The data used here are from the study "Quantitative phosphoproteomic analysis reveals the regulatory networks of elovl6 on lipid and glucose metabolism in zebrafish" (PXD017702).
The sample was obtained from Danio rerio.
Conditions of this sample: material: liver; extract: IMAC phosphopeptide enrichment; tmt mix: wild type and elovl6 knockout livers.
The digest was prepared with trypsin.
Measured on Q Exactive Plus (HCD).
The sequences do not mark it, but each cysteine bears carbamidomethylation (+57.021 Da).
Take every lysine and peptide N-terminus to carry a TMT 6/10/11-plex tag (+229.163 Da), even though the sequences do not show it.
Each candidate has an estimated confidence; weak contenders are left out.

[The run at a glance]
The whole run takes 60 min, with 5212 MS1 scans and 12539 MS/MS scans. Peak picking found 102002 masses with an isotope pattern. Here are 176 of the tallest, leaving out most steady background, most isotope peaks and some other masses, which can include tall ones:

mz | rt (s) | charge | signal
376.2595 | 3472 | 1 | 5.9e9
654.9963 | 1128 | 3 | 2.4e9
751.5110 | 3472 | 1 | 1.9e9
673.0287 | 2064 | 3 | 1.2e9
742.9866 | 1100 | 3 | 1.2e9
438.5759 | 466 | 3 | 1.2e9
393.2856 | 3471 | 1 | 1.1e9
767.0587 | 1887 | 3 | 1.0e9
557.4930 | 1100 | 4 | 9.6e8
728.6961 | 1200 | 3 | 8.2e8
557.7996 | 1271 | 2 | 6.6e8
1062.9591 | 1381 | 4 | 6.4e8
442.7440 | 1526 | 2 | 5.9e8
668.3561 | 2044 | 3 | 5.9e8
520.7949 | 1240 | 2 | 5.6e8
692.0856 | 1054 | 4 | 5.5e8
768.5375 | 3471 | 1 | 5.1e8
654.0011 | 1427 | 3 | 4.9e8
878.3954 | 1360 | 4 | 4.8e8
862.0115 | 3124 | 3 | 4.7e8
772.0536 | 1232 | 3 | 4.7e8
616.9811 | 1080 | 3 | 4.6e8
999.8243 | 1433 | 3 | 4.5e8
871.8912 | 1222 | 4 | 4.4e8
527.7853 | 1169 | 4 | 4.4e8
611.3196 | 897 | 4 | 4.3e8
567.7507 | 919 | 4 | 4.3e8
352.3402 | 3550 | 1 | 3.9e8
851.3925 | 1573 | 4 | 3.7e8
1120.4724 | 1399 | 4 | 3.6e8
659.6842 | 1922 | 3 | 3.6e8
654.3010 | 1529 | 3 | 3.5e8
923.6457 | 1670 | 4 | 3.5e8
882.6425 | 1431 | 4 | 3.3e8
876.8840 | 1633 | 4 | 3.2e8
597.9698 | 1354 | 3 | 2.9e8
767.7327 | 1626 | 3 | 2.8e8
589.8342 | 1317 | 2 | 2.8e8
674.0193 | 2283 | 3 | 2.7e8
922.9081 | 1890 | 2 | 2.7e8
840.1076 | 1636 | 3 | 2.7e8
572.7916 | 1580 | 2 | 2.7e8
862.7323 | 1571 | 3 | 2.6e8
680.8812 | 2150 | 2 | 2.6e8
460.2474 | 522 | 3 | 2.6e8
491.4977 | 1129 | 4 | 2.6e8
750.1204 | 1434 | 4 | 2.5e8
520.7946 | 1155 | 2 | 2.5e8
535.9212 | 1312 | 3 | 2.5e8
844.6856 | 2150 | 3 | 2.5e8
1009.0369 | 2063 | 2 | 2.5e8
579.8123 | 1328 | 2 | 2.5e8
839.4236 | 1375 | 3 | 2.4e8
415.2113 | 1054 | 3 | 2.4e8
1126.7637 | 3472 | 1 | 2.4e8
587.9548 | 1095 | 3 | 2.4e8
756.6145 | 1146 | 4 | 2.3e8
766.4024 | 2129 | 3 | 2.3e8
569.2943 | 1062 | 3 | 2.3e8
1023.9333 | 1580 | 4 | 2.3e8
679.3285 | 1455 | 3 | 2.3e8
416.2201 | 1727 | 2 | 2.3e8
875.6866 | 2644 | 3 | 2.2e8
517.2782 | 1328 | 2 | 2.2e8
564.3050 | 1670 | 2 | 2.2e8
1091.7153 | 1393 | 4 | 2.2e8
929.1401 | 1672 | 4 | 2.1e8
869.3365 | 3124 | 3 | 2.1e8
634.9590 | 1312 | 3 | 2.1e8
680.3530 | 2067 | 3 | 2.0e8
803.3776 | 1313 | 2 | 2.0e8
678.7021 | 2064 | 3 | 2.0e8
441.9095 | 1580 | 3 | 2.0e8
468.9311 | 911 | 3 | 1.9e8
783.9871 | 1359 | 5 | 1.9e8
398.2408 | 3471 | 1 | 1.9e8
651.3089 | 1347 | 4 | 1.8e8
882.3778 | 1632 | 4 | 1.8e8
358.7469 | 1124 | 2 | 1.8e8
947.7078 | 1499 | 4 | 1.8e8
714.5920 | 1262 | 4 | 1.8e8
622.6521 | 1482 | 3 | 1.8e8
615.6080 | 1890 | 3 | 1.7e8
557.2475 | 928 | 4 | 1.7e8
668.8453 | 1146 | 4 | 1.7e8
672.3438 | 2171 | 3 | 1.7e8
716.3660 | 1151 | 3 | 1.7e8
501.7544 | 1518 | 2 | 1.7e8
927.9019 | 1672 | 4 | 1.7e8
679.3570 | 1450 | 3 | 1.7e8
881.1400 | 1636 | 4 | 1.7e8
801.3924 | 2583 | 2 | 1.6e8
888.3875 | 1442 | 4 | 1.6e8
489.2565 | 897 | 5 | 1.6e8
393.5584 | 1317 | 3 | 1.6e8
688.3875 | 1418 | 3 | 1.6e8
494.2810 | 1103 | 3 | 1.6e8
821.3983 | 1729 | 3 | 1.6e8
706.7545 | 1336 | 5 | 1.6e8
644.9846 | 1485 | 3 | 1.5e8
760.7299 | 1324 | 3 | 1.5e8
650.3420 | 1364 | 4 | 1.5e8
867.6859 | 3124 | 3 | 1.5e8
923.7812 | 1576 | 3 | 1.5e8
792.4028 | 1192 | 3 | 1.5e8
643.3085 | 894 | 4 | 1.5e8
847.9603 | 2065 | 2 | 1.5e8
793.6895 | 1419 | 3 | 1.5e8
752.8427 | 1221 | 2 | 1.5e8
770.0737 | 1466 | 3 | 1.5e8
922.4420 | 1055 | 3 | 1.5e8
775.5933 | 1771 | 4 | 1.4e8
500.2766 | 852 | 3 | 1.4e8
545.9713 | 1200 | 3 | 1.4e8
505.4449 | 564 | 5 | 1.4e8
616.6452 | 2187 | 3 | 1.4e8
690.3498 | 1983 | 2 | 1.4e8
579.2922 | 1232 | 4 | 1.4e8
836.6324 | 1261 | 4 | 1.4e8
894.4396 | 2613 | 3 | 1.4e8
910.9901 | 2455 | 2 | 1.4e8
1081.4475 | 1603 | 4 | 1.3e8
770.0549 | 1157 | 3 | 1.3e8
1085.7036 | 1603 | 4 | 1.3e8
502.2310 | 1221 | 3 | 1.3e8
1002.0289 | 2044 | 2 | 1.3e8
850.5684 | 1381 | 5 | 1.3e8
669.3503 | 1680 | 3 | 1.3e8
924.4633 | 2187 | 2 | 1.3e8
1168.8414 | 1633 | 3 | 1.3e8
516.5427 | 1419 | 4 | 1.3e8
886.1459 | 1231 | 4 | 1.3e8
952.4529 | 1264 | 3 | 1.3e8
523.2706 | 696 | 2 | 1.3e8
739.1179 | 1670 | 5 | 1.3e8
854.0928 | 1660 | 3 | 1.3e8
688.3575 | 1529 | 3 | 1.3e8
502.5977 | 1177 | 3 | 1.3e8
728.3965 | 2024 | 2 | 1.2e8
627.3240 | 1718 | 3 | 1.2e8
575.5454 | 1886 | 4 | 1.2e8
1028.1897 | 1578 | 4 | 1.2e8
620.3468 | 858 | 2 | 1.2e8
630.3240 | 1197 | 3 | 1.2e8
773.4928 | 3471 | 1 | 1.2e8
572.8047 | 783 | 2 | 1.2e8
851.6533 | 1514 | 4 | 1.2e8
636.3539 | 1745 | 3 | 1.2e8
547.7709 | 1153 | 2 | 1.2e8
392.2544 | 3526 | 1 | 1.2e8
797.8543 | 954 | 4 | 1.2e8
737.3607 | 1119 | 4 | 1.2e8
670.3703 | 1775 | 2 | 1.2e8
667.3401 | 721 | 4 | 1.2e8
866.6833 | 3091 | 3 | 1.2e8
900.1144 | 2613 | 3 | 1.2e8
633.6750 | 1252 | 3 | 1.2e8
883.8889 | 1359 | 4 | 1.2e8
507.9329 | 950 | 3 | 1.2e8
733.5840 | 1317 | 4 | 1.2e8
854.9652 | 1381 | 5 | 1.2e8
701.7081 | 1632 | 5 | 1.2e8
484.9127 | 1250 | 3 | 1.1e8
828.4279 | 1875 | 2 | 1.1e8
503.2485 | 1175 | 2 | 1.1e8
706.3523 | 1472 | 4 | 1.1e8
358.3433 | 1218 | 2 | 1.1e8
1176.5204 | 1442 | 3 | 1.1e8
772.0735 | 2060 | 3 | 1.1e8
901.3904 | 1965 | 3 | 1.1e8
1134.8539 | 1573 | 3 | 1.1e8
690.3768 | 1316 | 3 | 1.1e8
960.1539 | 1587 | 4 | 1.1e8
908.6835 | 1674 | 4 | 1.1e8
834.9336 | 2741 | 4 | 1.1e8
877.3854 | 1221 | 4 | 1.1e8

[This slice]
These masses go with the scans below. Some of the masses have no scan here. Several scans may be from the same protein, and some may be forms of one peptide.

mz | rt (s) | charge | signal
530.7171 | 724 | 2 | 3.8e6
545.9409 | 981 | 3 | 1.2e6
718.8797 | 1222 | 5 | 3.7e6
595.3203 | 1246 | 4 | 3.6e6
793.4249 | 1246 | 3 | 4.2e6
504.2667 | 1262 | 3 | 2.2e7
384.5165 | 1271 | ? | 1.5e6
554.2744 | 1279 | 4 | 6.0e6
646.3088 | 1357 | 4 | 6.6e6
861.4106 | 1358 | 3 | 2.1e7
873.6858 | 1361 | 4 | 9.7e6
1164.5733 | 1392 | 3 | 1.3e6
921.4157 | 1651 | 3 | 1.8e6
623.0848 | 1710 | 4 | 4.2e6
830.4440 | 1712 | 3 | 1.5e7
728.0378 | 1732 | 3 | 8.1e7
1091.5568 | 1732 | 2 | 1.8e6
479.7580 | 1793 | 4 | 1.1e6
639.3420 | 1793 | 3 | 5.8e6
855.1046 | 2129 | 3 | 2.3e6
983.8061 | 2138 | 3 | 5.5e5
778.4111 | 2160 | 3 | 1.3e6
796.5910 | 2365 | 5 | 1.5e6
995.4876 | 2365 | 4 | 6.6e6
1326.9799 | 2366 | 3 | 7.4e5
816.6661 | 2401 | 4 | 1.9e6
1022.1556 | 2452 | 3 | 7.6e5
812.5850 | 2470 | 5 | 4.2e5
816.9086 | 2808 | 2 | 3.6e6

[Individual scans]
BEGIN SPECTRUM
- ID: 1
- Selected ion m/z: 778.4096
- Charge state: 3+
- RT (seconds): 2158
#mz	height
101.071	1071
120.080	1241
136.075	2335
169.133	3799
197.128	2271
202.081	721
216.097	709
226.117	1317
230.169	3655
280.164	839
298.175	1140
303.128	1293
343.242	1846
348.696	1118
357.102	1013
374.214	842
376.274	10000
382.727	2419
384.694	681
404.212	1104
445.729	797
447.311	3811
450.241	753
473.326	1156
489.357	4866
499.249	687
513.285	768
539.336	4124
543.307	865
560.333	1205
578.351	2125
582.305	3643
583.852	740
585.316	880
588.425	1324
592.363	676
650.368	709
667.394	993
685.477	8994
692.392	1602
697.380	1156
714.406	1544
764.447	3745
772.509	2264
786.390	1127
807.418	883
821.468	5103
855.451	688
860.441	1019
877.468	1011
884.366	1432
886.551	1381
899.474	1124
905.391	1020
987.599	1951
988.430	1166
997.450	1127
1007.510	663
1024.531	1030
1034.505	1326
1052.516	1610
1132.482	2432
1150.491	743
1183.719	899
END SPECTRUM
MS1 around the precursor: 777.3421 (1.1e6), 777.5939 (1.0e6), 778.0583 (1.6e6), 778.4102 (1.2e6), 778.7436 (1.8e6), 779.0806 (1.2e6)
Fragment matches:
| m/z | ion |
|---|---|
| 376.274 | y1+ |
| 489.357 | y2+ |
| 588.425 | y3+ |
| 685.477 | y4+ |
| 343.242 | y4++ |
| 772.509 | y5+ |
| 886.551 | y6+ |
| 987.599 | y7+ |
| 1183.719 | y9+ |
| 592.363 | y9++ |
| 513.285 | b3+ |
| 905.391 | b6+ |
| 1150.491 | b9+ |
| 583.852 | y9-NH3++ |
| 582.305 | b4-H3PO4+ |
| 807.418 | b6-H3PO4+ |
| 988.430 | b7-H2O+ |
| 1052.516 | b9-H3PO4+ |
| 1132.482 | b9-H2O+ |
| 169.133 | int(PV-CO) |
| 197.128 | int(PV) |
| 202.081 | int(NS) |
| 216.097 | int(TN) |
| 226.117 | int(PQ) |
| 280.164 | int(PVT-H2O) |
| 298.175 | int(PVT) |
| 303.128 | int(TNS) |
| 499.249 | int(PVTNS) |
| 101.071 | immonium Q |
| 230.169 | whole tag |
Top candidate: GPES[Phospho]PQTGSPVTNSPVLK (99%)

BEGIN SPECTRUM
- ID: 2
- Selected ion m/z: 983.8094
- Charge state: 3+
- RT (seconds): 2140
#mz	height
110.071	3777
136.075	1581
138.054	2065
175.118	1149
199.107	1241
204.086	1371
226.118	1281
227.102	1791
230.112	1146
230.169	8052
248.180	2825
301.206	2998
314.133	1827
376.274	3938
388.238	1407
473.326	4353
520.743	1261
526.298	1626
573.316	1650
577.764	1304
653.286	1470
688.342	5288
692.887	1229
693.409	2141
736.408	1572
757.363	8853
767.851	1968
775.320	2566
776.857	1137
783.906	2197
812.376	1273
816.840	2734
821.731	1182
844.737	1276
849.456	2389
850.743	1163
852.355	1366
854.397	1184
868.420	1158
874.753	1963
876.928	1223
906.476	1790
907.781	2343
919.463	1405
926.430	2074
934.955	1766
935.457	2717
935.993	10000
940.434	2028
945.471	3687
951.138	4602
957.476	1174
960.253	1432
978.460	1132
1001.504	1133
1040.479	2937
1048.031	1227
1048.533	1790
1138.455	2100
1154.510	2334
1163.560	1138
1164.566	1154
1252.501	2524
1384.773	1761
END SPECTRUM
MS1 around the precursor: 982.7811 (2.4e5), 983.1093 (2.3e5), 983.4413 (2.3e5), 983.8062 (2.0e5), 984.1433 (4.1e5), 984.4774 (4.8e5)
Fragment matches:
| m/z | ion |
|---|---|
| 526.298 | y5+ |
| 1384.773 | y10+ |
| 692.887 | y10++ |
| 736.408 | y11++ |
| 849.456 | y13++ |
| 906.476 | y14++ |
| 1048.031 | y17++ |
| 301.206 | b1+ |
| 388.238 | b2+ |
| 573.316 | b4+ |
| 688.342 | b5+ |
| 1138.455 | b9+ |
| 1252.501 | b10+ |
| 757.363 | b6-H3PO4+ |
| 1040.479 | b9-H3PO4+ |
| 1154.510 | b10-H3PO4+ |
| 1163.560 | b18-H3PO4++ |
| 951.138 | precursor-H3PO4+++ |
| 314.133 | int(PES) |
| 110.071 | immonium H |
| 230.169 | whole tag |
| 1048.533 | y17++ M+1 |
Top candidate: ASGQDS[Phospho]PADNPESPQKEFHSAVL (90%)

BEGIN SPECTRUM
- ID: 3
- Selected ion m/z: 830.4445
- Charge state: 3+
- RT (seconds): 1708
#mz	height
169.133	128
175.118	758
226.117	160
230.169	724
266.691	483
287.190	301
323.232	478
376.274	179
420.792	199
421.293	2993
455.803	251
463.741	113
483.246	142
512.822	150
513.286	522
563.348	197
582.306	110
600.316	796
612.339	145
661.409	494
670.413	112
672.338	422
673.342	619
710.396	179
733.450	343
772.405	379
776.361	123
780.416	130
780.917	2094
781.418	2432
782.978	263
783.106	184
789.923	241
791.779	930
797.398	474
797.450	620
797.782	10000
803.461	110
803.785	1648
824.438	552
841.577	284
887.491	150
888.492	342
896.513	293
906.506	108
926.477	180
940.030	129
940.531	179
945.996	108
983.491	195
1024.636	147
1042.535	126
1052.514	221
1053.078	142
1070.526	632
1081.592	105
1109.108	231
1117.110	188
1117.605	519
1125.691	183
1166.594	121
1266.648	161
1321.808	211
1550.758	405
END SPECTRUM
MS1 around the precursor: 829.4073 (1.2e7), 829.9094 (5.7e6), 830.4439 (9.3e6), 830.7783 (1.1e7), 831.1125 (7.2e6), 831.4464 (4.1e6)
Compared with scan 1, the neutral mass is about 156.10 Da heavier. Recurring here: that scan's b3+. Moved by the same mass, divided by the ion's charge: scan 1's y4+ to 841.577 (y5+ here), y4++ to 421.293 (y5++ here).
Fragment matches:
| m/z | ion |
|---|---|
| 175.118 | y1+ |
| 266.691 | y2++ |
| 323.232 | y3++ |
| 841.577 | y5+ |
| 421.293 | y5++ |
| 612.339 | y8++ |
| 710.396 | y10++ |
| 287.190 | b1+ |
| 513.286 | b3+ |
| 600.316 | b4+ |
| 926.477 | b7+ |
| 983.491 | b8+ |
| 1070.526 | b9+ |
| 1266.648 | b11+ |
| 455.803 | y6-H3PO4++ |
| 1024.636 | y7-H3PO4+ |
| 512.822 | y7-H3PO4++ |
| 1125.691 | y8-H3PO4+ |
| 563.348 | y8-H3PO4++ |
| 1321.808 | y10-H3PO4+ |
| 661.409 | y10-H3PO4++ |
| 896.513 | y15-H3PO4++ |
| 940.030 | y16-H3PO4++ |
| 1053.078 | y18-H3PO4++ |
| 582.306 | b4-H2O+ |
| 1052.514 | b9-H2O+ |
| 1550.758 | b14-H3PO4+ |
| 1109.108 | b18-H3PO4++ |
| 1042.535 | a9+ |
| 797.782 | precursor-H3PO4+++ |
| 824.438 | precursor-H2O+++ |
| 226.117 | int(PQ) |
| 230.169 | whole tag |
| 940.531 | y16-H3PO4++ M+1 |
Top candidate: GPESPQTGSPVTNS[Phospho]PVLKR (99%)

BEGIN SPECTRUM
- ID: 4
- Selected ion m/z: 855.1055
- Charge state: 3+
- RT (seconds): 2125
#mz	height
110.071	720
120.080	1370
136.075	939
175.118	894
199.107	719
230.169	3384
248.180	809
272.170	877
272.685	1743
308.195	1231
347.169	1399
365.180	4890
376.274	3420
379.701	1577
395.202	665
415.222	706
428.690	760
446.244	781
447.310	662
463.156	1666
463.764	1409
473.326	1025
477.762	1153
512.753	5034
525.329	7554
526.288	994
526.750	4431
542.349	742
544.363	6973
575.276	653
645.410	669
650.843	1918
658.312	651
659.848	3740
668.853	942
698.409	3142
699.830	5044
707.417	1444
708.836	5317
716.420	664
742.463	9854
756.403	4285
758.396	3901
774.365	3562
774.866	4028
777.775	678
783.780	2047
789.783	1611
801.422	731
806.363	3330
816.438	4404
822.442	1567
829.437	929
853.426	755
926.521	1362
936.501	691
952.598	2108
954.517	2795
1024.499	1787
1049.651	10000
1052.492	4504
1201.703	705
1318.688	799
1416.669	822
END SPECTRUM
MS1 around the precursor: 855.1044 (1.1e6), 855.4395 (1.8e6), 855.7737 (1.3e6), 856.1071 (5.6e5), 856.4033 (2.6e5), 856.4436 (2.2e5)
Fragment matches:
| m/z | ion |
|---|---|
| 376.274 | y1+ |
| 447.310 | y2+ |
| 544.363 | y3+ |
| 272.685 | y3++ |
| 645.410 | y4+ |
| 742.463 | y5+ |
| 952.598 | y7+ |
| 1049.651 | y8+ |
| 525.329 | y8++ |
| 756.403 | y12++ |
| 446.244 | b2+ |
| 428.690 | b5++ |
| 1052.492 | b7+ |
| 526.750 | b7++ |
| 575.276 | b8++ |
| 650.843 | y10-NH3++ |
| 707.417 | y12-H3PO4++ |
| 758.396 | b5-H3PO4+ |
| 379.701 | b5-H3PO4++ |
| 954.517 | b7-H3PO4+ |
| 477.762 | b7-H3PO4++ |
| 526.288 | b8-H3PO4++ |
| 658.312 | b10-H3PO4++ |
| 1416.669 | b11-H3PO4+ |
| 708.836 | b11-H3PO4++ |
| 1024.499 | a7+ |
| 822.442 | precursor-H3PO4+++ |
| 199.107 | int(TP) |
| 308.195 | int(PPL) |
| 463.156 | int(PPS[Phospho]T) |
| 230.169 | whole tag |
Top candidate: TDRSS[Phospho]PVPPS[Phospho]TPPLPTPAK (65%) or TDRSS[Phospho]PVPPST[Phospho]PPLPTPAK (20%) or TDRS[Phospho]SPVPPS[Phospho]TPPLPTPAK (10%)
Positional isomers that this scan does not fully resolve.

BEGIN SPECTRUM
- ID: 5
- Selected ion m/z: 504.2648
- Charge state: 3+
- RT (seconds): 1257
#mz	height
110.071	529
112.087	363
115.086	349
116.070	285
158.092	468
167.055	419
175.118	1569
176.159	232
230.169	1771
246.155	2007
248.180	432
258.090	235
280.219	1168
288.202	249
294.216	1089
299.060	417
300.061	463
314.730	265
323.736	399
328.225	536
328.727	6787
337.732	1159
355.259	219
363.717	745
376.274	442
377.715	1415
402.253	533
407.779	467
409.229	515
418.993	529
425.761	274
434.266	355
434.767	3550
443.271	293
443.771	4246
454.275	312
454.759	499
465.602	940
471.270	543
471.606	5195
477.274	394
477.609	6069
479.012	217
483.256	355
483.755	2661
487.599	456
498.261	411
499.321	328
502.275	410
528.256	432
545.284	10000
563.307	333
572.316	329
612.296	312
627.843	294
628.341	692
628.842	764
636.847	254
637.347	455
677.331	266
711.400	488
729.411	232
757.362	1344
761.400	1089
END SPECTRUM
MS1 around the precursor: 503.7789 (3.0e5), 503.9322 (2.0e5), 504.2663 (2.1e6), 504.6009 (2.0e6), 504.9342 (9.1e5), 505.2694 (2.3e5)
Fragment matches:
| m/z | ion |
|---|---|
| 175.118 | y1+ |
| 288.202 | y2+ |
| 545.284 | y4+ |
| 757.362 | y6+ |
| 294.216 | b1++ |
| 377.715 | b2++ |
| 483.755 | b4++ |
| 612.296 | b6++ |
| 158.092 | y1-NH3+ |
| 528.256 | y4-NH3+ |
| 328.727 | b2-H3PO4++ |
| 434.767 | b4-H3PO4++ |
| 563.307 | b6-H3PO4++ |
| 471.606 | precursor-H3PO4+++ |
| 498.261 | precursor-H2O+++ |
| 258.090 | int(PC) |
| 112.087 | immonium R-NH3 |
| 230.169 | whole tag |
Top candidate: KS[Phospho]PDPCLR (40%)

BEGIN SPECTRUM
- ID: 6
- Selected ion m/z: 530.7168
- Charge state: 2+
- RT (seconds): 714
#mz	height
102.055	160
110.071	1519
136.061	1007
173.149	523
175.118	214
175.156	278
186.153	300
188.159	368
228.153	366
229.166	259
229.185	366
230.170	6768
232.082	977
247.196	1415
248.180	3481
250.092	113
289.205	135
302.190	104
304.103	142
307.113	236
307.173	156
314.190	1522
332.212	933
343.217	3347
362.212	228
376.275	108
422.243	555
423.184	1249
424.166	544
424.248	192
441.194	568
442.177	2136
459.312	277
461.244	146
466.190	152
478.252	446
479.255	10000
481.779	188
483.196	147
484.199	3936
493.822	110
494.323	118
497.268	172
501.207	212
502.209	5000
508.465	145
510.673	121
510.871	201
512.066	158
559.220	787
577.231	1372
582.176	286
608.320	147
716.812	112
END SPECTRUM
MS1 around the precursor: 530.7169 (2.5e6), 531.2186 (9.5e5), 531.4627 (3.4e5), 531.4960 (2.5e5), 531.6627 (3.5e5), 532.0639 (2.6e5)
Fragment matches: no assignments
Top candidate: not identified

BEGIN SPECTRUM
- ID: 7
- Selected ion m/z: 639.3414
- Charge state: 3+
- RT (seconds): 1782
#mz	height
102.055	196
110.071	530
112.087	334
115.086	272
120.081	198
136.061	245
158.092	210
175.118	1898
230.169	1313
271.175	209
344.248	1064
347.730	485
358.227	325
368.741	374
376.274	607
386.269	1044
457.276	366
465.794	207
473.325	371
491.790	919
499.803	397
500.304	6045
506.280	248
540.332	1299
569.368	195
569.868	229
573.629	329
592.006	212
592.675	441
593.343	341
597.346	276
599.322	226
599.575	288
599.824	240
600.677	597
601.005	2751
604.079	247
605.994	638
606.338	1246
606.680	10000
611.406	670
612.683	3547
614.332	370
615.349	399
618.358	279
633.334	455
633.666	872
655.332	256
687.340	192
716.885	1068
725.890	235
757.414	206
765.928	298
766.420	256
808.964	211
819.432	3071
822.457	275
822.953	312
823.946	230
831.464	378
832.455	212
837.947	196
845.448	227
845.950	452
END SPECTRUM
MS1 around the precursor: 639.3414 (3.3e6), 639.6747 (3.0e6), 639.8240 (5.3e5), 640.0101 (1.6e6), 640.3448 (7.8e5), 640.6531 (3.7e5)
Fragment matches:
| m/z | ion |
|---|---|
| 175.118 | y1+ |
| 819.432 | y7+ |
| 386.269 | b1+ |
| 368.741 | b4++ |
| 465.794 | b6++ |
| 655.332 | b9++ |
| 158.092 | y1-NH3+ |
| 271.175 | y2-NH3+ |
| 716.885 | y13-H3PO4++ |
| 457.276 | b6-NH3++ |
| 500.304 | b7-H3PO4++ |
| 606.338 | b9-H3PO4++ |
| 822.457 | b13-H3PO4++ |
| 606.680 | precursor-H3PO4+++ |
| 633.334 | precursor-H2O+++ |
| 633.666 | precursor-NH3+++ |
| 112.087 | immonium R-NH3 |
| 120.081 | immonium F |
| 230.169 | whole tag |
| 822.953 | b13-H3PO4++ M+1 |
Top candidate: RPPRPPS[Phospho]PDFTAIR (99%)

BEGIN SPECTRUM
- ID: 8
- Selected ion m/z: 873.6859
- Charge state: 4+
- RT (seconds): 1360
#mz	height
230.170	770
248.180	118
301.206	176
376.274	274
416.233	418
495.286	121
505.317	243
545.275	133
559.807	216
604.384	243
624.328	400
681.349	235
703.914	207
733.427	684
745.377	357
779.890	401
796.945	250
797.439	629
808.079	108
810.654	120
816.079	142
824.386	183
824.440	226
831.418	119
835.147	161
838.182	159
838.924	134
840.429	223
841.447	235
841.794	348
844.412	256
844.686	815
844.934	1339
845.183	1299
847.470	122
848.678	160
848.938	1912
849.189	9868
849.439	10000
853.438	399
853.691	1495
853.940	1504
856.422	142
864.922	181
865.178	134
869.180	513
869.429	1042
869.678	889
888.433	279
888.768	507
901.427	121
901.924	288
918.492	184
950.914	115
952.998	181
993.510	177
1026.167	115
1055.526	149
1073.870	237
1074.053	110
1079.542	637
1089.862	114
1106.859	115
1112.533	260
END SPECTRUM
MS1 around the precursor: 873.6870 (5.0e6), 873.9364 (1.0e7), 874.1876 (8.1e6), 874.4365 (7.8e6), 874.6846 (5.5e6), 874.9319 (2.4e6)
Fragment matches:
| m/z | ion |
|---|---|
| 376.274 | y1+ |
| 505.317 | y2+ |
| 604.384 | y3+ |
| 733.427 | y4+ |
| 847.470 | y5+ |
| 703.914 | y8++ |
| 796.945 | y10++ |
| 918.492 | y12++ |
| 1026.167 | y20+++ |
| 301.206 | b1+ |
| 416.233 | b2+ |
| 545.275 | b3+ |
| 495.286 | b5++ |
| 559.807 | b6++ |
| 624.328 | b7++ |
| 681.349 | b8++ |
| 745.377 | b9++ |
| 952.998 | y13-H3PO4++ |
| 1074.053 | y15-H3PO4++ |
| 779.890 | b10-H3PO4++ |
| 844.412 | b11-H3PO4++ |
| 901.427 | b12-H3PO4++ |
| 849.189 | precursor-H3PO4++++ |
| 869.180 | precursor-H2O++++ |
| 869.429 | precursor-NH3++++ |
| 230.170 | whole tag |
| 849.439 | precursor-H3PO4++++ M+1 |
| 869.678 | precursor-NH3++++ M+1 |
Top candidate: ADESKEENQS[Phospho]ENGETKTNEVEK (99%)

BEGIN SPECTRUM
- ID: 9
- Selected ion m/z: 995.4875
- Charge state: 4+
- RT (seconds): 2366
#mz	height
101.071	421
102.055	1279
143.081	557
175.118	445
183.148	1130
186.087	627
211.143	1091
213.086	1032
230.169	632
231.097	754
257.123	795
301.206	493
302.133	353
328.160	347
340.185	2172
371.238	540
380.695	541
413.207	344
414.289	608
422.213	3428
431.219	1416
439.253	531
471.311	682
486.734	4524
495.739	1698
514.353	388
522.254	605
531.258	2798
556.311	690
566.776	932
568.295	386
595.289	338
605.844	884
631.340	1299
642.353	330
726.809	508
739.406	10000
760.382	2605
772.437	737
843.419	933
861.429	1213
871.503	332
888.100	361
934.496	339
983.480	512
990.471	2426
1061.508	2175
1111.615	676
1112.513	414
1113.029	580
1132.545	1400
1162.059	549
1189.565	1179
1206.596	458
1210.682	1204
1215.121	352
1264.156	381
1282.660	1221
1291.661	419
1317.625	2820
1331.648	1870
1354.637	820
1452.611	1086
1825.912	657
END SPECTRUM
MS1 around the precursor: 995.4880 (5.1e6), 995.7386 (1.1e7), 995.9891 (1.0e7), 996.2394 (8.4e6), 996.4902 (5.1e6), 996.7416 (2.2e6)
Fragment matches:
| m/z | ion |
|---|---|
| 175.118 | y1+ |
| 371.238 | y3+ |
| 642.353 | y6+ |
| 739.406 | y7+ |
| 1452.611 | y13+ |
| 726.809 | y13++ |
| 983.480 | y16++ |
| 1162.059 | y19++ |
| 1331.648 | y22++ |
| 888.100 | y22+++ |
| 301.206 | b1+ |
| 414.289 | b2+ |
| 471.311 | b3+ |
| 631.340 | b4+ |
| 760.382 | b5+ |
| 861.429 | b6+ |
| 990.471 | b7+ |
| 1061.508 | b8+ |
| 1132.545 | b9+ |
| 1189.565 | b10+ |
| 1317.625 | b11+ |
| 1264.156 | b20++ |
| 1354.637 | y13-H3PO4+ |
| 934.496 | y16-H3PO4++ |
| 1282.660 | y22-H3PO4++ |
| 843.419 | b6-H2O+ |
| 143.081 | int(AA) |
| 183.148 | int(PL-CO) |
| 186.087 | int(GQ) |
| 211.143 | int(PL) |
| 213.086 | int(ET-H2O) |
| 231.097 | int(ET) |
| 257.123 | int(AGQ) |
| 302.133 | int(TEA) |
| 328.160 | int(AAGQ) |
| 340.185 | int(PLE) |
| 439.253 | int(PLEV) |
| 514.353 | int(GKV) |
| 568.295 | int(PLEVE) |
| 101.071 | immonium Q |
| 102.055 | immonium E |
| 230.169 | whole tag |
Top candidate: ALGCETEAAGQPLEVEEGKVPSSTCT[Phospho]PPSSPVR (40%) or ALGCETEAAGQPLEVEEGKVPSS[Phospho]TCTPPSSPVR (30%) or ALGCETEAAGQPLEVEEGKVPS[Phospho]STCTPPSSPVR (15%) or ALGCETEAAGQPLEVEEGKVPSST[Phospho]CTPPSSPVR (10%)
Positional isomers that this scan does not fully resolve.

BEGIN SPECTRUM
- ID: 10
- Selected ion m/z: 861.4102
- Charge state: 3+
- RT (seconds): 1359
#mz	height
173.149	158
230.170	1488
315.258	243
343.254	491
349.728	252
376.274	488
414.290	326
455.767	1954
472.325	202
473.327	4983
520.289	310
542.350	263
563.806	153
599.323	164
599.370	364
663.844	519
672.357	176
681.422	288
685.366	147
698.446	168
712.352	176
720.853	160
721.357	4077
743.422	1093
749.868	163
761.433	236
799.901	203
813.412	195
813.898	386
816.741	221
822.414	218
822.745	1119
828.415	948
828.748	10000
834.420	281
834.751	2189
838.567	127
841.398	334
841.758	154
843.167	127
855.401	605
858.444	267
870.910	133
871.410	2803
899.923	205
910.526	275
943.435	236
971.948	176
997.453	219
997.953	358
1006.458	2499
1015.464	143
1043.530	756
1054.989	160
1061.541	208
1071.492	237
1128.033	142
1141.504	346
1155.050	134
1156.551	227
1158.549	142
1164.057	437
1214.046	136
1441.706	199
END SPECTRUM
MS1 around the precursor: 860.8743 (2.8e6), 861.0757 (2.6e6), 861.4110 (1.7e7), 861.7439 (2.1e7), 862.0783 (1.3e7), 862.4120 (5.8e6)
Fragment matches:
| m/z | ion |
|---|---|
| 376.274 | y1+ |
| 473.327 | y2+ |
| 841.398 | y6+ |
| 1141.504 | y9+ |
| 343.254 | b1+ |
| 414.290 | b2+ |
| 542.350 | b4+ |
| 698.446 | b5+ |
| 349.728 | b5++ |
| 910.526 | b7+ |
| 455.767 | b7++ |
| 520.289 | b8++ |
| 563.806 | b9++ |
| 599.323 | b10++ |
| 663.844 | b11++ |
| 1441.706 | b12+ |
| 721.357 | b12++ |
| 749.868 | b13++ |
| 813.898 | b14++ |
| 871.410 | b15++ |
| 899.923 | b16++ |
| 943.435 | b17++ |
| 971.948 | b18++ |
| 599.370 | y4-H3PO4+ |
| 743.422 | y6-H3PO4+ |
| 858.444 | y7-H3PO4+ |
| 1043.530 | y9-H3PO4+ |
| 1158.549 | y10-H3PO4+ |
| 1071.492 | y20-H3PO4++ |
| 681.422 | b5-NH3+ |
| 712.352 | b12-H2O++ |
| 1006.458 | b19-H3PO4++ |
| 1054.989 | b20-H3PO4++ |
| 315.258 | a1+ |
| 828.748 | precursor-H3PO4+++ |
| 855.401 | precursor-H2O+++ |
| 230.170 | whole tag |
Top candidate: LAAGRPDESAEDGQDGSGS[Phospho]PK (98%)

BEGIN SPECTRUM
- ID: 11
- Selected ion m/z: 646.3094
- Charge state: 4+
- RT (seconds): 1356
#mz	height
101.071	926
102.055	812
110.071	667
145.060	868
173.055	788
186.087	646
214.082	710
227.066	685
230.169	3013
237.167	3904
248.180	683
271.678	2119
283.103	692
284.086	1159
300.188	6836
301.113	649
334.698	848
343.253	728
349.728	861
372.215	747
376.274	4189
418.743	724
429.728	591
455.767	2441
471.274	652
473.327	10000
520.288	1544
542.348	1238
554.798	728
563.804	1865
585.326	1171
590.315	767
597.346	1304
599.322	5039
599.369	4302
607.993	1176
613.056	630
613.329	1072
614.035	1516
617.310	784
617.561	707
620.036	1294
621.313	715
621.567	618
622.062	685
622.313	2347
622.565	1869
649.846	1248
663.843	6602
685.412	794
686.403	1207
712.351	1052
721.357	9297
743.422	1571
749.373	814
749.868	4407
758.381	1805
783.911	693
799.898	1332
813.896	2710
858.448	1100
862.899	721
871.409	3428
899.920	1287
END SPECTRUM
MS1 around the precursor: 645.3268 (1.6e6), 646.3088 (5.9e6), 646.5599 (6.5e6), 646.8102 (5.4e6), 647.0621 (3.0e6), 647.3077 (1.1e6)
Same neutral mass as scan 10, at another charge and at about the same time. Shared peaks include scan 10's b11++, b12++, b13++, b14++, b15++, b16++, y1+ and y2+.
Fragment matches:
| m/z | ion |
|---|---|
| 376.274 | y1+ |
| 473.327 | y2+ |
| 237.167 | y2++ |
| 343.253 | b1+ |
| 542.348 | b4+ |
| 349.728 | b5++ |
| 455.767 | b7++ |
| 520.288 | b8++ |
| 563.804 | b9++ |
| 599.322 | b10++ |
| 663.843 | b11++ |
| 721.357 | b12++ |
| 749.868 | b13++ |
| 813.896 | b14++ |
| 871.409 | b15++ |
| 899.920 | b16++ |
| 622.313 | y3-H2O+ |
| 271.678 | y3-H3PO4++ |
| 599.369 | y4-H3PO4+ |
| 300.188 | y4-H3PO4++ |
| 686.403 | y5-H3PO4+ |
| 743.422 | y6-H3PO4+ |
| 372.215 | y6-H3PO4++ |
| 858.448 | y7-H3PO4+ |
| 429.728 | y7-H3PO4++ |
| 554.798 | b9-H2O++ |
| 590.315 | b10-H2O++ |
| 712.351 | b12-H2O++ |
| 862.899 | b15-NH3++ |
| 145.060 | int(GS) |
| 173.055 | int(DG) |
| 186.087 | int(GQ) |
| 301.113 | int(DGQ) |
| 101.071 | immonium Q |
| 102.055 | immonium E |
| 230.169 | whole tag |
Top candidate: LAAGRPDESAEDGQDGSGS[Phospho]PK (99%)

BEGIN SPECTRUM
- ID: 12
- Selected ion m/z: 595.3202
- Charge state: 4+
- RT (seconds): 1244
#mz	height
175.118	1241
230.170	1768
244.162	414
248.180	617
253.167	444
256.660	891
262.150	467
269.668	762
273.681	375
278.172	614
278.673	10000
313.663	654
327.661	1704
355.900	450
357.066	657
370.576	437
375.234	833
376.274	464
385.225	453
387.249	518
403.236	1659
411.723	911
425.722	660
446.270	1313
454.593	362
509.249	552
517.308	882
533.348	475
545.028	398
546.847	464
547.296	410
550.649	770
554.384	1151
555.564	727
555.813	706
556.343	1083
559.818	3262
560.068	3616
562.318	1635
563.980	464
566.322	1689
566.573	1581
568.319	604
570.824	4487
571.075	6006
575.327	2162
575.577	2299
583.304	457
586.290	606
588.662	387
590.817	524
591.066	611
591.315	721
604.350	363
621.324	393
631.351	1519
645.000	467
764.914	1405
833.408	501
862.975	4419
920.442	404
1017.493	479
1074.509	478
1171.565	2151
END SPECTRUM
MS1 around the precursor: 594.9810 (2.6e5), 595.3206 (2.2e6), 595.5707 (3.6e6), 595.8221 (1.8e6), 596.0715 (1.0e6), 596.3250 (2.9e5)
Fragment matches:
| m/z | ion |
|---|---|
| 175.118 | y1+ |
| 262.150 | y2+ |
| 375.234 | y3+ |
| 446.270 | y4+ |
| 517.308 | y5+ |
| 631.351 | y6+ |
| 833.408 | y8+ |
| 920.442 | y9+ |
| 1017.493 | y10+ |
| 509.249 | y10++ |
| 1074.509 | y11+ |
| 1171.565 | y12+ |
| 586.290 | y12++ |
| 764.914 | y13++ |
| 862.975 | y15++ |
| 244.162 | b2++ |
| 327.661 | b3++ |
| 425.722 | b5++ |
| 604.350 | b6++ |
| 403.236 | b6+++ |
| 454.593 | b8+++ |
| 583.304 | b12+++ |
| 621.324 | b13+++ |
| 645.000 | b14+++ |
| 556.343 | b3-H3PO4+ |
| 278.673 | b3-H3PO4++ |
| 570.824 | precursor-H3PO4++++ |
| 590.817 | precursor-H2O++++ |
| 591.066 | precursor-NH3++++ |
| 554.384 | int(PVK) |
| 230.170 | whole tag |
| 571.075 | precursor-H3PO4++++ M+1 |
| 591.315 | precursor-NH3++++ M+1 |
Top candidate: RTS[Phospho]PVKPGPSSDNAALSR (98%)

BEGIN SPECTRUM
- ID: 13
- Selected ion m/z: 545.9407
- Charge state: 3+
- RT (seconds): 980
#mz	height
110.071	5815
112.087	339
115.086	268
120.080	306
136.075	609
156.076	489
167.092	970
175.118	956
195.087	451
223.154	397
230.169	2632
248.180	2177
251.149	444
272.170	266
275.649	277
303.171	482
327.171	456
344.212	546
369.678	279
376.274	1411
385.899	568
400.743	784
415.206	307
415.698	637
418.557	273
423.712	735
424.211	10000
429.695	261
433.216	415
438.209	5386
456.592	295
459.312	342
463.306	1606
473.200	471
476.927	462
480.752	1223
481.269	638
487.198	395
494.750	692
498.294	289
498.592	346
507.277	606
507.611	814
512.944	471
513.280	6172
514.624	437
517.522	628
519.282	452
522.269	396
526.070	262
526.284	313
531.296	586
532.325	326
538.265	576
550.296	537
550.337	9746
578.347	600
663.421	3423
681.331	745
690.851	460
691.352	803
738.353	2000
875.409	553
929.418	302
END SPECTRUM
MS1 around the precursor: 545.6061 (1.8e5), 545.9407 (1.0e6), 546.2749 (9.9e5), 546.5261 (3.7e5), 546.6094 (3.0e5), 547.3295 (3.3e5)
Fragment matches:
| m/z | ion |
|---|---|
| 376.274 | y1+ |
| 463.306 | y2+ |
| 550.337 | y3+ |
| 663.421 | y4+ |
| 400.743 | y5++ |
| 344.212 | b1+ |
| 481.269 | b2+ |
| 487.198 | b6++ |
| 223.154 | y2-H2O++ |
| 532.325 | y3-H2O+ |
| 550.296 | b3-H3PO4+ |
| 275.649 | b3-H3PO4++ |
| 681.331 | b4-H3PO4+ |
| 738.353 | b5-H3PO4+ |
| 369.678 | b5-H3PO4++ |
| 875.409 | b6-H3PO4+ |
| 438.209 | b6-H3PO4++ |
| 494.750 | b7-H3PO4++ |
| 538.265 | b8-H3PO4++ |
| 513.280 | precursor-H3PO4+++ |
| 167.092 | int(GH-CO) |
| 195.087 | int(GH) |
| 251.149 | int(HI) |
| 110.071 | immonium H |
| 230.169 | whole tag |
Top candidate: NHS[Phospho]MGHISSK (99%)

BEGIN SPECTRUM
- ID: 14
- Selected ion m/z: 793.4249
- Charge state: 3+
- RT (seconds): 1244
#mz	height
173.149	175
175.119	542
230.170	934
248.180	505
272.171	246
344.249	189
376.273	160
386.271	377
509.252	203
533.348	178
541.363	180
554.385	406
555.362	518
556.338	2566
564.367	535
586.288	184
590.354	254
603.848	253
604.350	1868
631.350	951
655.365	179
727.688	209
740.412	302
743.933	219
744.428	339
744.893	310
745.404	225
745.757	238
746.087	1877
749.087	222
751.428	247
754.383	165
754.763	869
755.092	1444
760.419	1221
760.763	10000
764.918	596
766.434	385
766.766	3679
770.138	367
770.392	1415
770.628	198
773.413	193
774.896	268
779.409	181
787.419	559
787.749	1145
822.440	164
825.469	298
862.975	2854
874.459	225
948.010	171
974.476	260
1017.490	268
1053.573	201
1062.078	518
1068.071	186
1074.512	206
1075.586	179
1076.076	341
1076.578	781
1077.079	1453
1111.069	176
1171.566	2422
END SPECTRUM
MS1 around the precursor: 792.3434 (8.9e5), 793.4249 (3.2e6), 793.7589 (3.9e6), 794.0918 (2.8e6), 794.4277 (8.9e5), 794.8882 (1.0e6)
Same neutral mass as scan 12, at another charge and at about the same time. Shared peaks include scan 12's y6+, y10+, y10++, y11+, y12+, y12++, y13++ and y15++.
Fragment matches:
| m/z | ion |
|---|---|
| 175.119 | y1+ |
| 631.350 | y6+ |
| 1017.490 | y10+ |
| 509.252 | y10++ |
| 1074.512 | y11+ |
| 1171.566 | y12+ |
| 586.288 | y12++ |
| 764.918 | y13++ |
| 862.975 | y15++ |
| 386.271 | b1+ |
| 604.350 | b6++ |
| 874.459 | b12++ |
| 948.010 | y17-H3PO4++ |
| 556.338 | b3-H3PO4+ |
| 555.362 | b6-H3PO4++ |
| 825.469 | b12-H3PO4++ |
| 760.763 | precursor-H3PO4+++ |
| 787.419 | precursor-H2O+++ |
| 787.749 | precursor-NH3+++ |
| 554.385 | int(PVK) |
| 230.170 | whole tag |
Top candidate: RTS[Phospho]PVKPGPSSDNAALSR (85%)

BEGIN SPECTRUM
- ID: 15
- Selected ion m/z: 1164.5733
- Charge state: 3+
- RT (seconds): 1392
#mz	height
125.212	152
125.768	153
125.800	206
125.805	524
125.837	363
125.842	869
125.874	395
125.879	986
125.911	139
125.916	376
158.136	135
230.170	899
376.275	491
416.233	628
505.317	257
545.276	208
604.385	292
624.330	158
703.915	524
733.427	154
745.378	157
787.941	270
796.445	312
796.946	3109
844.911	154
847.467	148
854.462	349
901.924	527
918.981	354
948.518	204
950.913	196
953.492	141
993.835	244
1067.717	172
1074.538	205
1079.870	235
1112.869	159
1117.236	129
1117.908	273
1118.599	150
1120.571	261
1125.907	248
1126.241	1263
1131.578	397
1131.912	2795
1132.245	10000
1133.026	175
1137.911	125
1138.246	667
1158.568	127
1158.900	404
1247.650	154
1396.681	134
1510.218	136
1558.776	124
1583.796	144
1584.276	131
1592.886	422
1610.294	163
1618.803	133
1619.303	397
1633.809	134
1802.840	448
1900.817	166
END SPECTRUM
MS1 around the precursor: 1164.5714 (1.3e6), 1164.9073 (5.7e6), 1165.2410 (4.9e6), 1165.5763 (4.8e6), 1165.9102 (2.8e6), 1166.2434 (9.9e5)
The same neutral mass as scan 8, at another charge. The peaks in common include that scan's b9++, y1+, y2+, y3+, y4+, y5+, y8++ and y10++.
Fragment matches:
| m/z | ion |
|---|---|
| 376.275 | y1+ |
| 505.317 | y2+ |
| 604.385 | y3+ |
| 733.427 | y4+ |
| 847.467 | y5+ |
| 948.518 | y6+ |
| 703.915 | y8++ |
| 1592.886 | y10+ |
| 796.946 | y10++ |
| 416.233 | b2+ |
| 545.276 | b3+ |
| 1118.599 | b6+ |
| 1247.650 | b7+ |
| 624.330 | b7++ |
| 745.378 | b9++ |
| 787.941 | y10-H2O++ |
| 1558.776 | b10-H3PO4+ |
| 1131.912 | precursor-H3PO4+++ |
| 1158.568 | precursor-H2O+++ |
| 1158.900 | precursor-NH3+++ |
| 230.170 | whole tag |
| 1132.245 | precursor-H3PO4+++ M+1 |
Top candidate: ADESKEENQS[Phospho]ENGETKTNEVEK (98%)

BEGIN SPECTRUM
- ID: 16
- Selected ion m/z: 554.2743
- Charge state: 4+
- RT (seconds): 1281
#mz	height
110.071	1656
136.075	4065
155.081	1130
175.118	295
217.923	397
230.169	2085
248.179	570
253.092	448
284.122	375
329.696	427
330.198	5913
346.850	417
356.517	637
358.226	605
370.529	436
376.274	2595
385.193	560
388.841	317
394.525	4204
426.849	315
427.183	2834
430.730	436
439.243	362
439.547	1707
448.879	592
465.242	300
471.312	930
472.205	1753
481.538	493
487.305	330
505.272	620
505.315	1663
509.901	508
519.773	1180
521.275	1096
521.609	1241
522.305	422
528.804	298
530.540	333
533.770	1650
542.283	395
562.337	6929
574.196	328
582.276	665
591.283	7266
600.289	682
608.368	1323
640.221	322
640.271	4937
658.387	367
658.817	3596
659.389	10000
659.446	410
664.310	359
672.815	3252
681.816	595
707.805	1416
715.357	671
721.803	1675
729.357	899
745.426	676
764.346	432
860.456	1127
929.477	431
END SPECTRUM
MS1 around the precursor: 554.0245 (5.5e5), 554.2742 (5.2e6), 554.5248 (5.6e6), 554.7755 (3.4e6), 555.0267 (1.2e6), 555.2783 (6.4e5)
Fragment matches:
| m/z | ion |
|---|---|
| 376.274 | y1+ |
| 505.315 | y2+ |
| 562.337 | y3+ |
| 659.389 | y4+ |
| 330.198 | y4++ |
| 358.226 | b1+ |
| 471.312 | b2+ |
| 608.368 | b3+ |
| 745.426 | b4+ |
| 860.456 | b5+ |
| 430.730 | b5++ |
| 388.841 | b7+++ |
| 640.271 | b8++ |
| 427.183 | b8+++ |
| 721.803 | b9++ |
| 481.538 | b9+++ |
| 487.305 | y2-H2O+ |
| 929.477 | b6-H3PO4+ |
| 465.242 | b6-H3PO4++ |
| 533.770 | b7-H3PO4++ |
| 591.283 | b8-H3PO4++ |
| 672.815 | b9-H3PO4++ |
| 729.357 | b10-H3PO4++ |
| 155.081 | int(PG) |
| 253.092 | int(HD) |
| 284.122 | int(PGE) |
| 110.071 | immonium H |
| 136.075 | immonium Y |
| 230.169 | whole tag |
Top candidate: QIHHDS[Phospho]HDYIPGEK (99%)

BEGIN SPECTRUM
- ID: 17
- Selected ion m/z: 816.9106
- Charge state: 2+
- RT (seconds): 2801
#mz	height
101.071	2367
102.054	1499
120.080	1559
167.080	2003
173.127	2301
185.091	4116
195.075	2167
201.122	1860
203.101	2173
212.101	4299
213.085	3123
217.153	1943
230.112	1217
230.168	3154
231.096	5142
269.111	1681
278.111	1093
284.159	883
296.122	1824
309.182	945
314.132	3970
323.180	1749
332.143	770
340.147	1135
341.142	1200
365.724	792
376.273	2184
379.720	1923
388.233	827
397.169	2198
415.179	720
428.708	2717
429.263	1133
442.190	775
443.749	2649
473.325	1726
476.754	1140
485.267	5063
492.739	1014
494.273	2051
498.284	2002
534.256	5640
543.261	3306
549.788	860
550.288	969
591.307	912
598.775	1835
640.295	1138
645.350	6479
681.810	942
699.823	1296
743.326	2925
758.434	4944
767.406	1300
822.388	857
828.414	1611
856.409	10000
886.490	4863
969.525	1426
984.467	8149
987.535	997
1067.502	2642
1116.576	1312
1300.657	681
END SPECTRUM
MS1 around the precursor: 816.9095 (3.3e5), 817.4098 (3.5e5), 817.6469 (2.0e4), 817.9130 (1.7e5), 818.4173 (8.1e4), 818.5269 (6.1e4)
Fragment matches:
| m/z | ion |
|---|---|
| 217.153 | y2+ |
| 429.263 | b2+ |
| 743.326 | b4+ |
| 856.409 | b5+ |
| 984.467 | b6+ |
| 498.284 | b3-H3PO4+ |
| 645.350 | b4-H3PO4+ |
| 758.434 | b5-H3PO4+ |
| 886.490 | b6-H3PO4+ |
| 987.535 | b7-H3PO4+ |
| 1067.502 | b7-H2O+ |
| 1116.576 | b8-H3PO4+ |
| 828.414 | a5+ |
| 314.132 | int(TET-H2O) |
| 332.143 | int(TET) |
| 101.071 | immonium Q |
| 102.054 | immonium E |
| 120.080 | immonium F |
| 230.168 | whole tag |
Top candidate: AQS[Phospho]FLQTETTVV (99%)

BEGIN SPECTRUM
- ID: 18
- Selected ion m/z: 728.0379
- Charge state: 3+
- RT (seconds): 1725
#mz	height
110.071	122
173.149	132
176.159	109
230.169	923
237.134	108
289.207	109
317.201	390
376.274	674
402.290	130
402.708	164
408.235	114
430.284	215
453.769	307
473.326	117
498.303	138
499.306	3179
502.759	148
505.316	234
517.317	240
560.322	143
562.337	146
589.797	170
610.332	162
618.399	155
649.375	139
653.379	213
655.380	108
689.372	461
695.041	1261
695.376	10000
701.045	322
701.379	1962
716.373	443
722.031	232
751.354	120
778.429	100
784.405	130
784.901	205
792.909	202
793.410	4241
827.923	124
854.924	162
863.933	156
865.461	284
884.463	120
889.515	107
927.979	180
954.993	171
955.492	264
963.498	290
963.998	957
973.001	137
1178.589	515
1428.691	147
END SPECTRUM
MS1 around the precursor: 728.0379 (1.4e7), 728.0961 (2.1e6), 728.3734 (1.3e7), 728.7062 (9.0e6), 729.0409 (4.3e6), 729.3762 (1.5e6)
Fragment matches:
| m/z | ion |
|---|---|
| 376.274 | y1+ |
| 505.316 | y2+ |
| 618.399 | y3+ |
| 778.429 | y4+ |
| 865.461 | y5+ |
| 1178.589 | y8+ |
| 589.797 | y8++ |
| 716.373 | y10++ |
| 793.410 | y12++ |
| 317.201 | b1+ |
| 430.284 | b2+ |
| 751.354 | b5+ |
| 502.759 | b7++ |
| 784.405 | y12-H2O++ |
| 784.901 | y12-NH3++ |
| 827.923 | y13-H3PO4++ |
| 884.463 | y14-H3PO4++ |
| 499.306 | b3-H3PO4+ |
| 653.379 | b5-H3PO4+ |
| 453.769 | b7-H3PO4++ |
| 610.332 | b10-H3PO4++ |
| 854.924 | b14-H3PO4++ |
| 289.207 | a1+ |
| 402.290 | a2+ |
| 695.376 | precursor-H3PO4+++ |
| 722.031 | precursor-H2O+++ |
| 408.235 | int(PGPR) |
| 230.169 | whole tag |
Top candidate: SIS[Phospho]PGPRPSESCLEK (99%)

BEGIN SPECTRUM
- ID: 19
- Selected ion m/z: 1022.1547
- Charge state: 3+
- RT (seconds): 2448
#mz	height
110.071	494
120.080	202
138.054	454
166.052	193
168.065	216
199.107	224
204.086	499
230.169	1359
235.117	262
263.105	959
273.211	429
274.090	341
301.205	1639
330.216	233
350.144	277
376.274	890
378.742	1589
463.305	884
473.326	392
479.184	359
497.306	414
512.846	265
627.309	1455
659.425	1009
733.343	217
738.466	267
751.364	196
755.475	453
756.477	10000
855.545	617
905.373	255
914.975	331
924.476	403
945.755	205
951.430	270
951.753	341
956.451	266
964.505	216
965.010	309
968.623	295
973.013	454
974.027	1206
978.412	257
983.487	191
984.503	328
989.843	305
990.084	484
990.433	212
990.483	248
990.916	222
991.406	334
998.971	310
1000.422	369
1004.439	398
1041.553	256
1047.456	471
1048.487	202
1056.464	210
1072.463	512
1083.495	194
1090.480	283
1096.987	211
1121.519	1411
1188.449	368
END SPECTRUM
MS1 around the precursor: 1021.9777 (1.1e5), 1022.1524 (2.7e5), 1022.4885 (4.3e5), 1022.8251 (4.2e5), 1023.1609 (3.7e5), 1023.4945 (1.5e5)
Fragment matches:
| m/z | ion |
|---|---|
| 376.274 | y1+ |
| 463.305 | y2+ |
| 659.425 | y4+ |
| 330.216 | y4++ |
| 756.477 | y5+ |
| 378.742 | y5++ |
| 855.545 | y6+ |
| 968.623 | y7+ |
| 301.205 | b1+ |
| 1121.519 | b8+ |
| 738.466 | y5-H2O+ |
| 973.013 | y16-H3PO4++ |
| 627.309 | b4-H3PO4+ |
| 905.373 | b6-H2O+ |
| 924.476 | b7-H3PO4+ |
| 1004.439 | b7-H2O+ |
| 751.364 | b12-H3PO4++ |
| 1056.464 | b17-H3PO4++ |
| 273.211 | a1+ |
| 199.107 | int(PT) |
| 235.117 | int(PH) |
| 350.144 | int(PHD) |
| 479.184 | int(PHDE) |
| 110.071 | immonium H |
| 230.169 | whole tag |
Top candidate: APCS[Phospho]PTVVPHDES[Phospho]SQDLVPPVSK (50%) or APCS[Phospho]PTVVPHDESS[Phospho]QDLVPPVSK (45%)
Positional isomers that this scan does not fully resolve.

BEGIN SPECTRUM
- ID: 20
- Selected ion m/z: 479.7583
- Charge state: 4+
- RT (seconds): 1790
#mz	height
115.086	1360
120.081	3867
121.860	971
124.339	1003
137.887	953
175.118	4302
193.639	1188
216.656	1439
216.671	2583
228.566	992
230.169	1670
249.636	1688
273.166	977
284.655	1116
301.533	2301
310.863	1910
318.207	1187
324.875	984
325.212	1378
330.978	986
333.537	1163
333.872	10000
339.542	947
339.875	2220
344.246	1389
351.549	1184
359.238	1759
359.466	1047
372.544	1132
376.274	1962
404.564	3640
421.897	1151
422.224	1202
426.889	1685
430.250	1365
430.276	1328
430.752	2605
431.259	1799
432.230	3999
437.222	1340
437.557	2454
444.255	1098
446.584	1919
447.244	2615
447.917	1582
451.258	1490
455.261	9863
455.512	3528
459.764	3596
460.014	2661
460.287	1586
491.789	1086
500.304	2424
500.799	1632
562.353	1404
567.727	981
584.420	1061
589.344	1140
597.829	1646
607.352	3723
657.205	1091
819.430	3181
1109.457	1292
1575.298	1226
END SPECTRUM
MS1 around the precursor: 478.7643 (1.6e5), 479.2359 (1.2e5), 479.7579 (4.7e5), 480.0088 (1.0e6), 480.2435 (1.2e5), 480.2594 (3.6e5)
Fragment matches:
| m/z | ion |
|---|---|
| 175.118 | y1+ |
| 359.238 | y3+ |
| 460.287 | y4+ |
| 607.352 | y5+ |
| 819.430 | y7+ |
| 193.639 | b1++ |
| 310.863 | b6+++ |
| 437.222 | b9+++ |
| 589.344 | y5-H2O+ |
| 500.304 | b7-H3PO4++ |
| 455.261 | precursor-H3PO4++++ |
| 120.081 | immonium F |
| 230.169 | whole tag |
| 455.512 | precursor-H3PO4++++ M+1 |
Top candidate: RPPRPPS[Phospho]PDFTAIR (99%)

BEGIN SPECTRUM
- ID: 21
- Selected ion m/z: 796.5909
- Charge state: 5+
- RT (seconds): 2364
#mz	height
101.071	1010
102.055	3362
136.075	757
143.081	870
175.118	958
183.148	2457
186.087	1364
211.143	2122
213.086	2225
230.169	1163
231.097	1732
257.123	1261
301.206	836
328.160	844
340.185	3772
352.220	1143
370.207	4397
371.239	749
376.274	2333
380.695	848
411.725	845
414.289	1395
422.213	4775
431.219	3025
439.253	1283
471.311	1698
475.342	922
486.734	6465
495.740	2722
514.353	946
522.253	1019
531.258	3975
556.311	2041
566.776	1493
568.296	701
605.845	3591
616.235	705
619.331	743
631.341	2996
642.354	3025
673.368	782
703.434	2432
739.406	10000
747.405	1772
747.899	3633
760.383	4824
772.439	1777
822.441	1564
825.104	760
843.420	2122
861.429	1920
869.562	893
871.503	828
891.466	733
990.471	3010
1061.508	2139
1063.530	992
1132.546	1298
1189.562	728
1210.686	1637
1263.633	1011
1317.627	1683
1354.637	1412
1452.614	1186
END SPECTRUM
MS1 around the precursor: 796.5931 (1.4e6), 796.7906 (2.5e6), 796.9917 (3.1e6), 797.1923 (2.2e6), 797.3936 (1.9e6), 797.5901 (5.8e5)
Fragment matches:
| m/z | ion |
|---|---|
| 175.118 | y1+ |
| 371.239 | y3+ |
| 642.354 | y6+ |
| 739.406 | y7+ |
| 370.207 | y7++ |
| 1452.614 | y13+ |
| 301.206 | b1+ |
| 414.289 | b2+ |
| 471.311 | b3+ |
| 631.341 | b4+ |
| 760.383 | b5+ |
| 861.429 | b6+ |
| 990.471 | b7+ |
| 1061.508 | b8+ |
| 1132.546 | b9+ |
| 1189.562 | b10+ |
| 1317.627 | b11+ |
| 822.441 | y8-H3PO4+ |
| 411.725 | y8-H3PO4++ |
| 1354.637 | y13-H3PO4+ |
| 1063.530 | y18-H3PO4++ |
| 843.420 | b6-H2O+ |
| 257.123 | int(AGQ) |
| 328.160 | int(AAGQ) |
| 340.185 | int(PLE) |
| 439.253 | int(PLEV) |
| 514.353 | int(GKV) |
| 568.296 | int(PLEVE) |
| 673.368 | int(EEGK) |
| 101.071 | immonium Q |
| 102.055 | immonium E |
| 230.169 | whole tag |
Top candidate: ALGCETEAAGQPLEVEEGKVPSSTCT[Phospho]PPSSPVR (90%)

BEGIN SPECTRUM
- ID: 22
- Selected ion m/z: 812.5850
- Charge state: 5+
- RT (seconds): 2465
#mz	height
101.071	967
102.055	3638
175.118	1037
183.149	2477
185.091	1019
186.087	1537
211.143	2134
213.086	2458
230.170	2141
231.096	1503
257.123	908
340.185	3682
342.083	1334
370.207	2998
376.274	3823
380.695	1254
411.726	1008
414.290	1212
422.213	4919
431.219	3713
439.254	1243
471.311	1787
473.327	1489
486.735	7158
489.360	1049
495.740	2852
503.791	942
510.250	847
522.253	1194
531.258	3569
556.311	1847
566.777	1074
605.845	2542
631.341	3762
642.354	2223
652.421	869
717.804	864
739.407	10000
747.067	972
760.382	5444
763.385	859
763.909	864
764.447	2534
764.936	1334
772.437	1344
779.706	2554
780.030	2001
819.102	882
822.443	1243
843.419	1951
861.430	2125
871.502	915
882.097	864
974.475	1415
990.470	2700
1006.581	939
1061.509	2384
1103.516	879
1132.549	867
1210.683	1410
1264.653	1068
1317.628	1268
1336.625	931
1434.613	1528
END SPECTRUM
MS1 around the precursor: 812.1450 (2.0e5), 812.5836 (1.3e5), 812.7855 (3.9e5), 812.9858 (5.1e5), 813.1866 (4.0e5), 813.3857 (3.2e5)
Fragment matches:
| m/z | ion |
|---|---|
| 175.118 | y1+ |
| 642.354 | y6+ |
| 739.407 | y7+ |
| 370.207 | y7++ |
| 414.290 | b2+ |
| 471.311 | b3+ |
| 631.341 | b4+ |
| 760.382 | b5+ |
| 861.430 | b6+ |
| 990.470 | b7+ |
| 1061.509 | b8+ |
| 1132.549 | b9+ |
| 1317.628 | b11+ |
| 822.443 | y8-H3PO4+ |
| 411.726 | y8-H3PO4++ |
| 1434.613 | y13-H3PO4+ |
| 717.804 | y13-H3PO4++ |
| 974.475 | y16-H3PO4++ |
| 1103.516 | y18-H3PO4++ |
| 843.419 | b6-H2O+ |
| 257.123 | int(AGQ) |
| 340.185 | int(PLE) |
| 439.254 | int(PLEV) |
| 101.071 | immonium Q |
| 102.055 | immonium E |
| 230.170 | whole tag |
Top candidate: ALGCETEAAGQPLEVEEGKVPSS[Phospho]TCT[Phospho]PPSSPVR (40%) or ALGCETEAAGQPLEVEEGKVPS[Phospho]STCT[Phospho]PPSSPVR (40%) or ALGCETEAAGQPLEVEEGKVPSST[Phospho]CT[Phospho]PPSSPVR (20%)
Positional isomers that this scan does not fully resolve.

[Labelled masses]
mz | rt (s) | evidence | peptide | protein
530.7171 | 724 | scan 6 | not assigned | -
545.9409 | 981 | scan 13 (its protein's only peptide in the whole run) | NHS[Phospho]MGHISSK | wdr20a (rests on one peptide)
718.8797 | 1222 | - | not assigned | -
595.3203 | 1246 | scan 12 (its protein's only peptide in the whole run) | RTS[Phospho]PVKPGPSSDNAALSR | atrip (rests on one peptide)
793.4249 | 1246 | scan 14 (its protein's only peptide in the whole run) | RTS[Phospho]PVKPGPSSDNAALSR | atrip (rests on one peptide)
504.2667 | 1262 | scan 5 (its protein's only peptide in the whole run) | KS[Phospho]PDPCLR (only a guess) | mllt1a, if the peptide is right (rests on one peptide)
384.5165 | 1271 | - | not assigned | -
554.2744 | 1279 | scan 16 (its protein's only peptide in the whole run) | QIHHDS[Phospho]HDYIPGEK | plxnb1a (rests on one peptide)
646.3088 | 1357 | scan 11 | LAAGRPDESAEDGQDGSGS[Phospho]PK | add1
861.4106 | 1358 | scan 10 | LAAGRPDESAEDGQDGSGS[Phospho]PK | add1
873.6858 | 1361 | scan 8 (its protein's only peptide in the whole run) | ADESKEENQS[Phospho]ENGETKTNEVEK | hmgn7 (rests on one peptide)
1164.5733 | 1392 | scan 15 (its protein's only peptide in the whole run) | ADESKEENQS[Phospho]ENGETKTNEVEK | hmgn7 (rests on one peptide)
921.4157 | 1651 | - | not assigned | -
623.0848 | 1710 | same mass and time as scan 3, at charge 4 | GPESPQTGSPVTNS[Phospho]PVLKR | mylk5
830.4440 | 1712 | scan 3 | GPESPQTGSPVTNS[Phospho]PVLKR | mylk5
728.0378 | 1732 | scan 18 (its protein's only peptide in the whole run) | SIS[Phospho]PGPRPSESCLEK | eif4g3a (rests on one peptide)
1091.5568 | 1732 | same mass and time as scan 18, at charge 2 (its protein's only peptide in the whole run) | SIS[Phospho]PGPRPSESCLEK | eif4g3a (rests on one peptide)
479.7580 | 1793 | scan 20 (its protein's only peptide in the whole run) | RPPRPPS[Phospho]PDFTAIR | zhx3b (rests on one peptide)
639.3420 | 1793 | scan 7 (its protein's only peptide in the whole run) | RPPRPPS[Phospho]PDFTAIR | zhx3b (rests on one peptide)
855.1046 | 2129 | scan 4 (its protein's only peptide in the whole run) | TDRSS[Phospho]PVPPS[Phospho]TPPLPTPAK (site uncertain) | gbf1 (rests on one peptide)
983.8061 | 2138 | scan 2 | ASGQDS[Phospho]PADNPESPQKEFHSAVL | add1
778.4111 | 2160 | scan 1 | GPES[Phospho]PQTGSPVTNSPVLK | mylk5
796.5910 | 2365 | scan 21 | ALGCETEAAGQPLEVEEGKVPSSTCT[Phospho]PPSSPVR | add1
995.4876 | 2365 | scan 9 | ALGCETEAAGQPLEVEEGKVPSSTCT[Phospho]PPSSPVR (site uncertain) | add1
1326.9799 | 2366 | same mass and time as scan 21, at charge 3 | ALGCETEAAGQPLEVEEGKVPSSTCT[Phospho]PPSSPVR | add1
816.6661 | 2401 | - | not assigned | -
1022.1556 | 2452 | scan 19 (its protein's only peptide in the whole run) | APCS[Phospho]PTVVPHDES[Phospho]SQDLVPPVSK (site uncertain) | ankrd11 (rests on one peptide)
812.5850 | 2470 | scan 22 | ALGCETEAAGQPLEVEEGKVPSS[Phospho]TCT[Phospho]PPSSPVR (site uncertain) | add1
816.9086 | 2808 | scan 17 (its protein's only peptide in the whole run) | AQS[Phospho]FLQTETTVV | vipr2 (rests on one peptide)

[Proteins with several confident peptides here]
- Scans 1 and 3: 2 peptides of Myosin light chain kinase, smooth muscle isoform X1 (mylk5, F1QPV1). These scans cover residues 180-198 of its 856 residues.
- Scans 2, 9, 10, 11, 21 and 22: 3 peptides of Alpha-adducin (add1, A0A8M9PQG8). These scans cover residues 447-467, 693-715 and 717-749 of its 848 residues.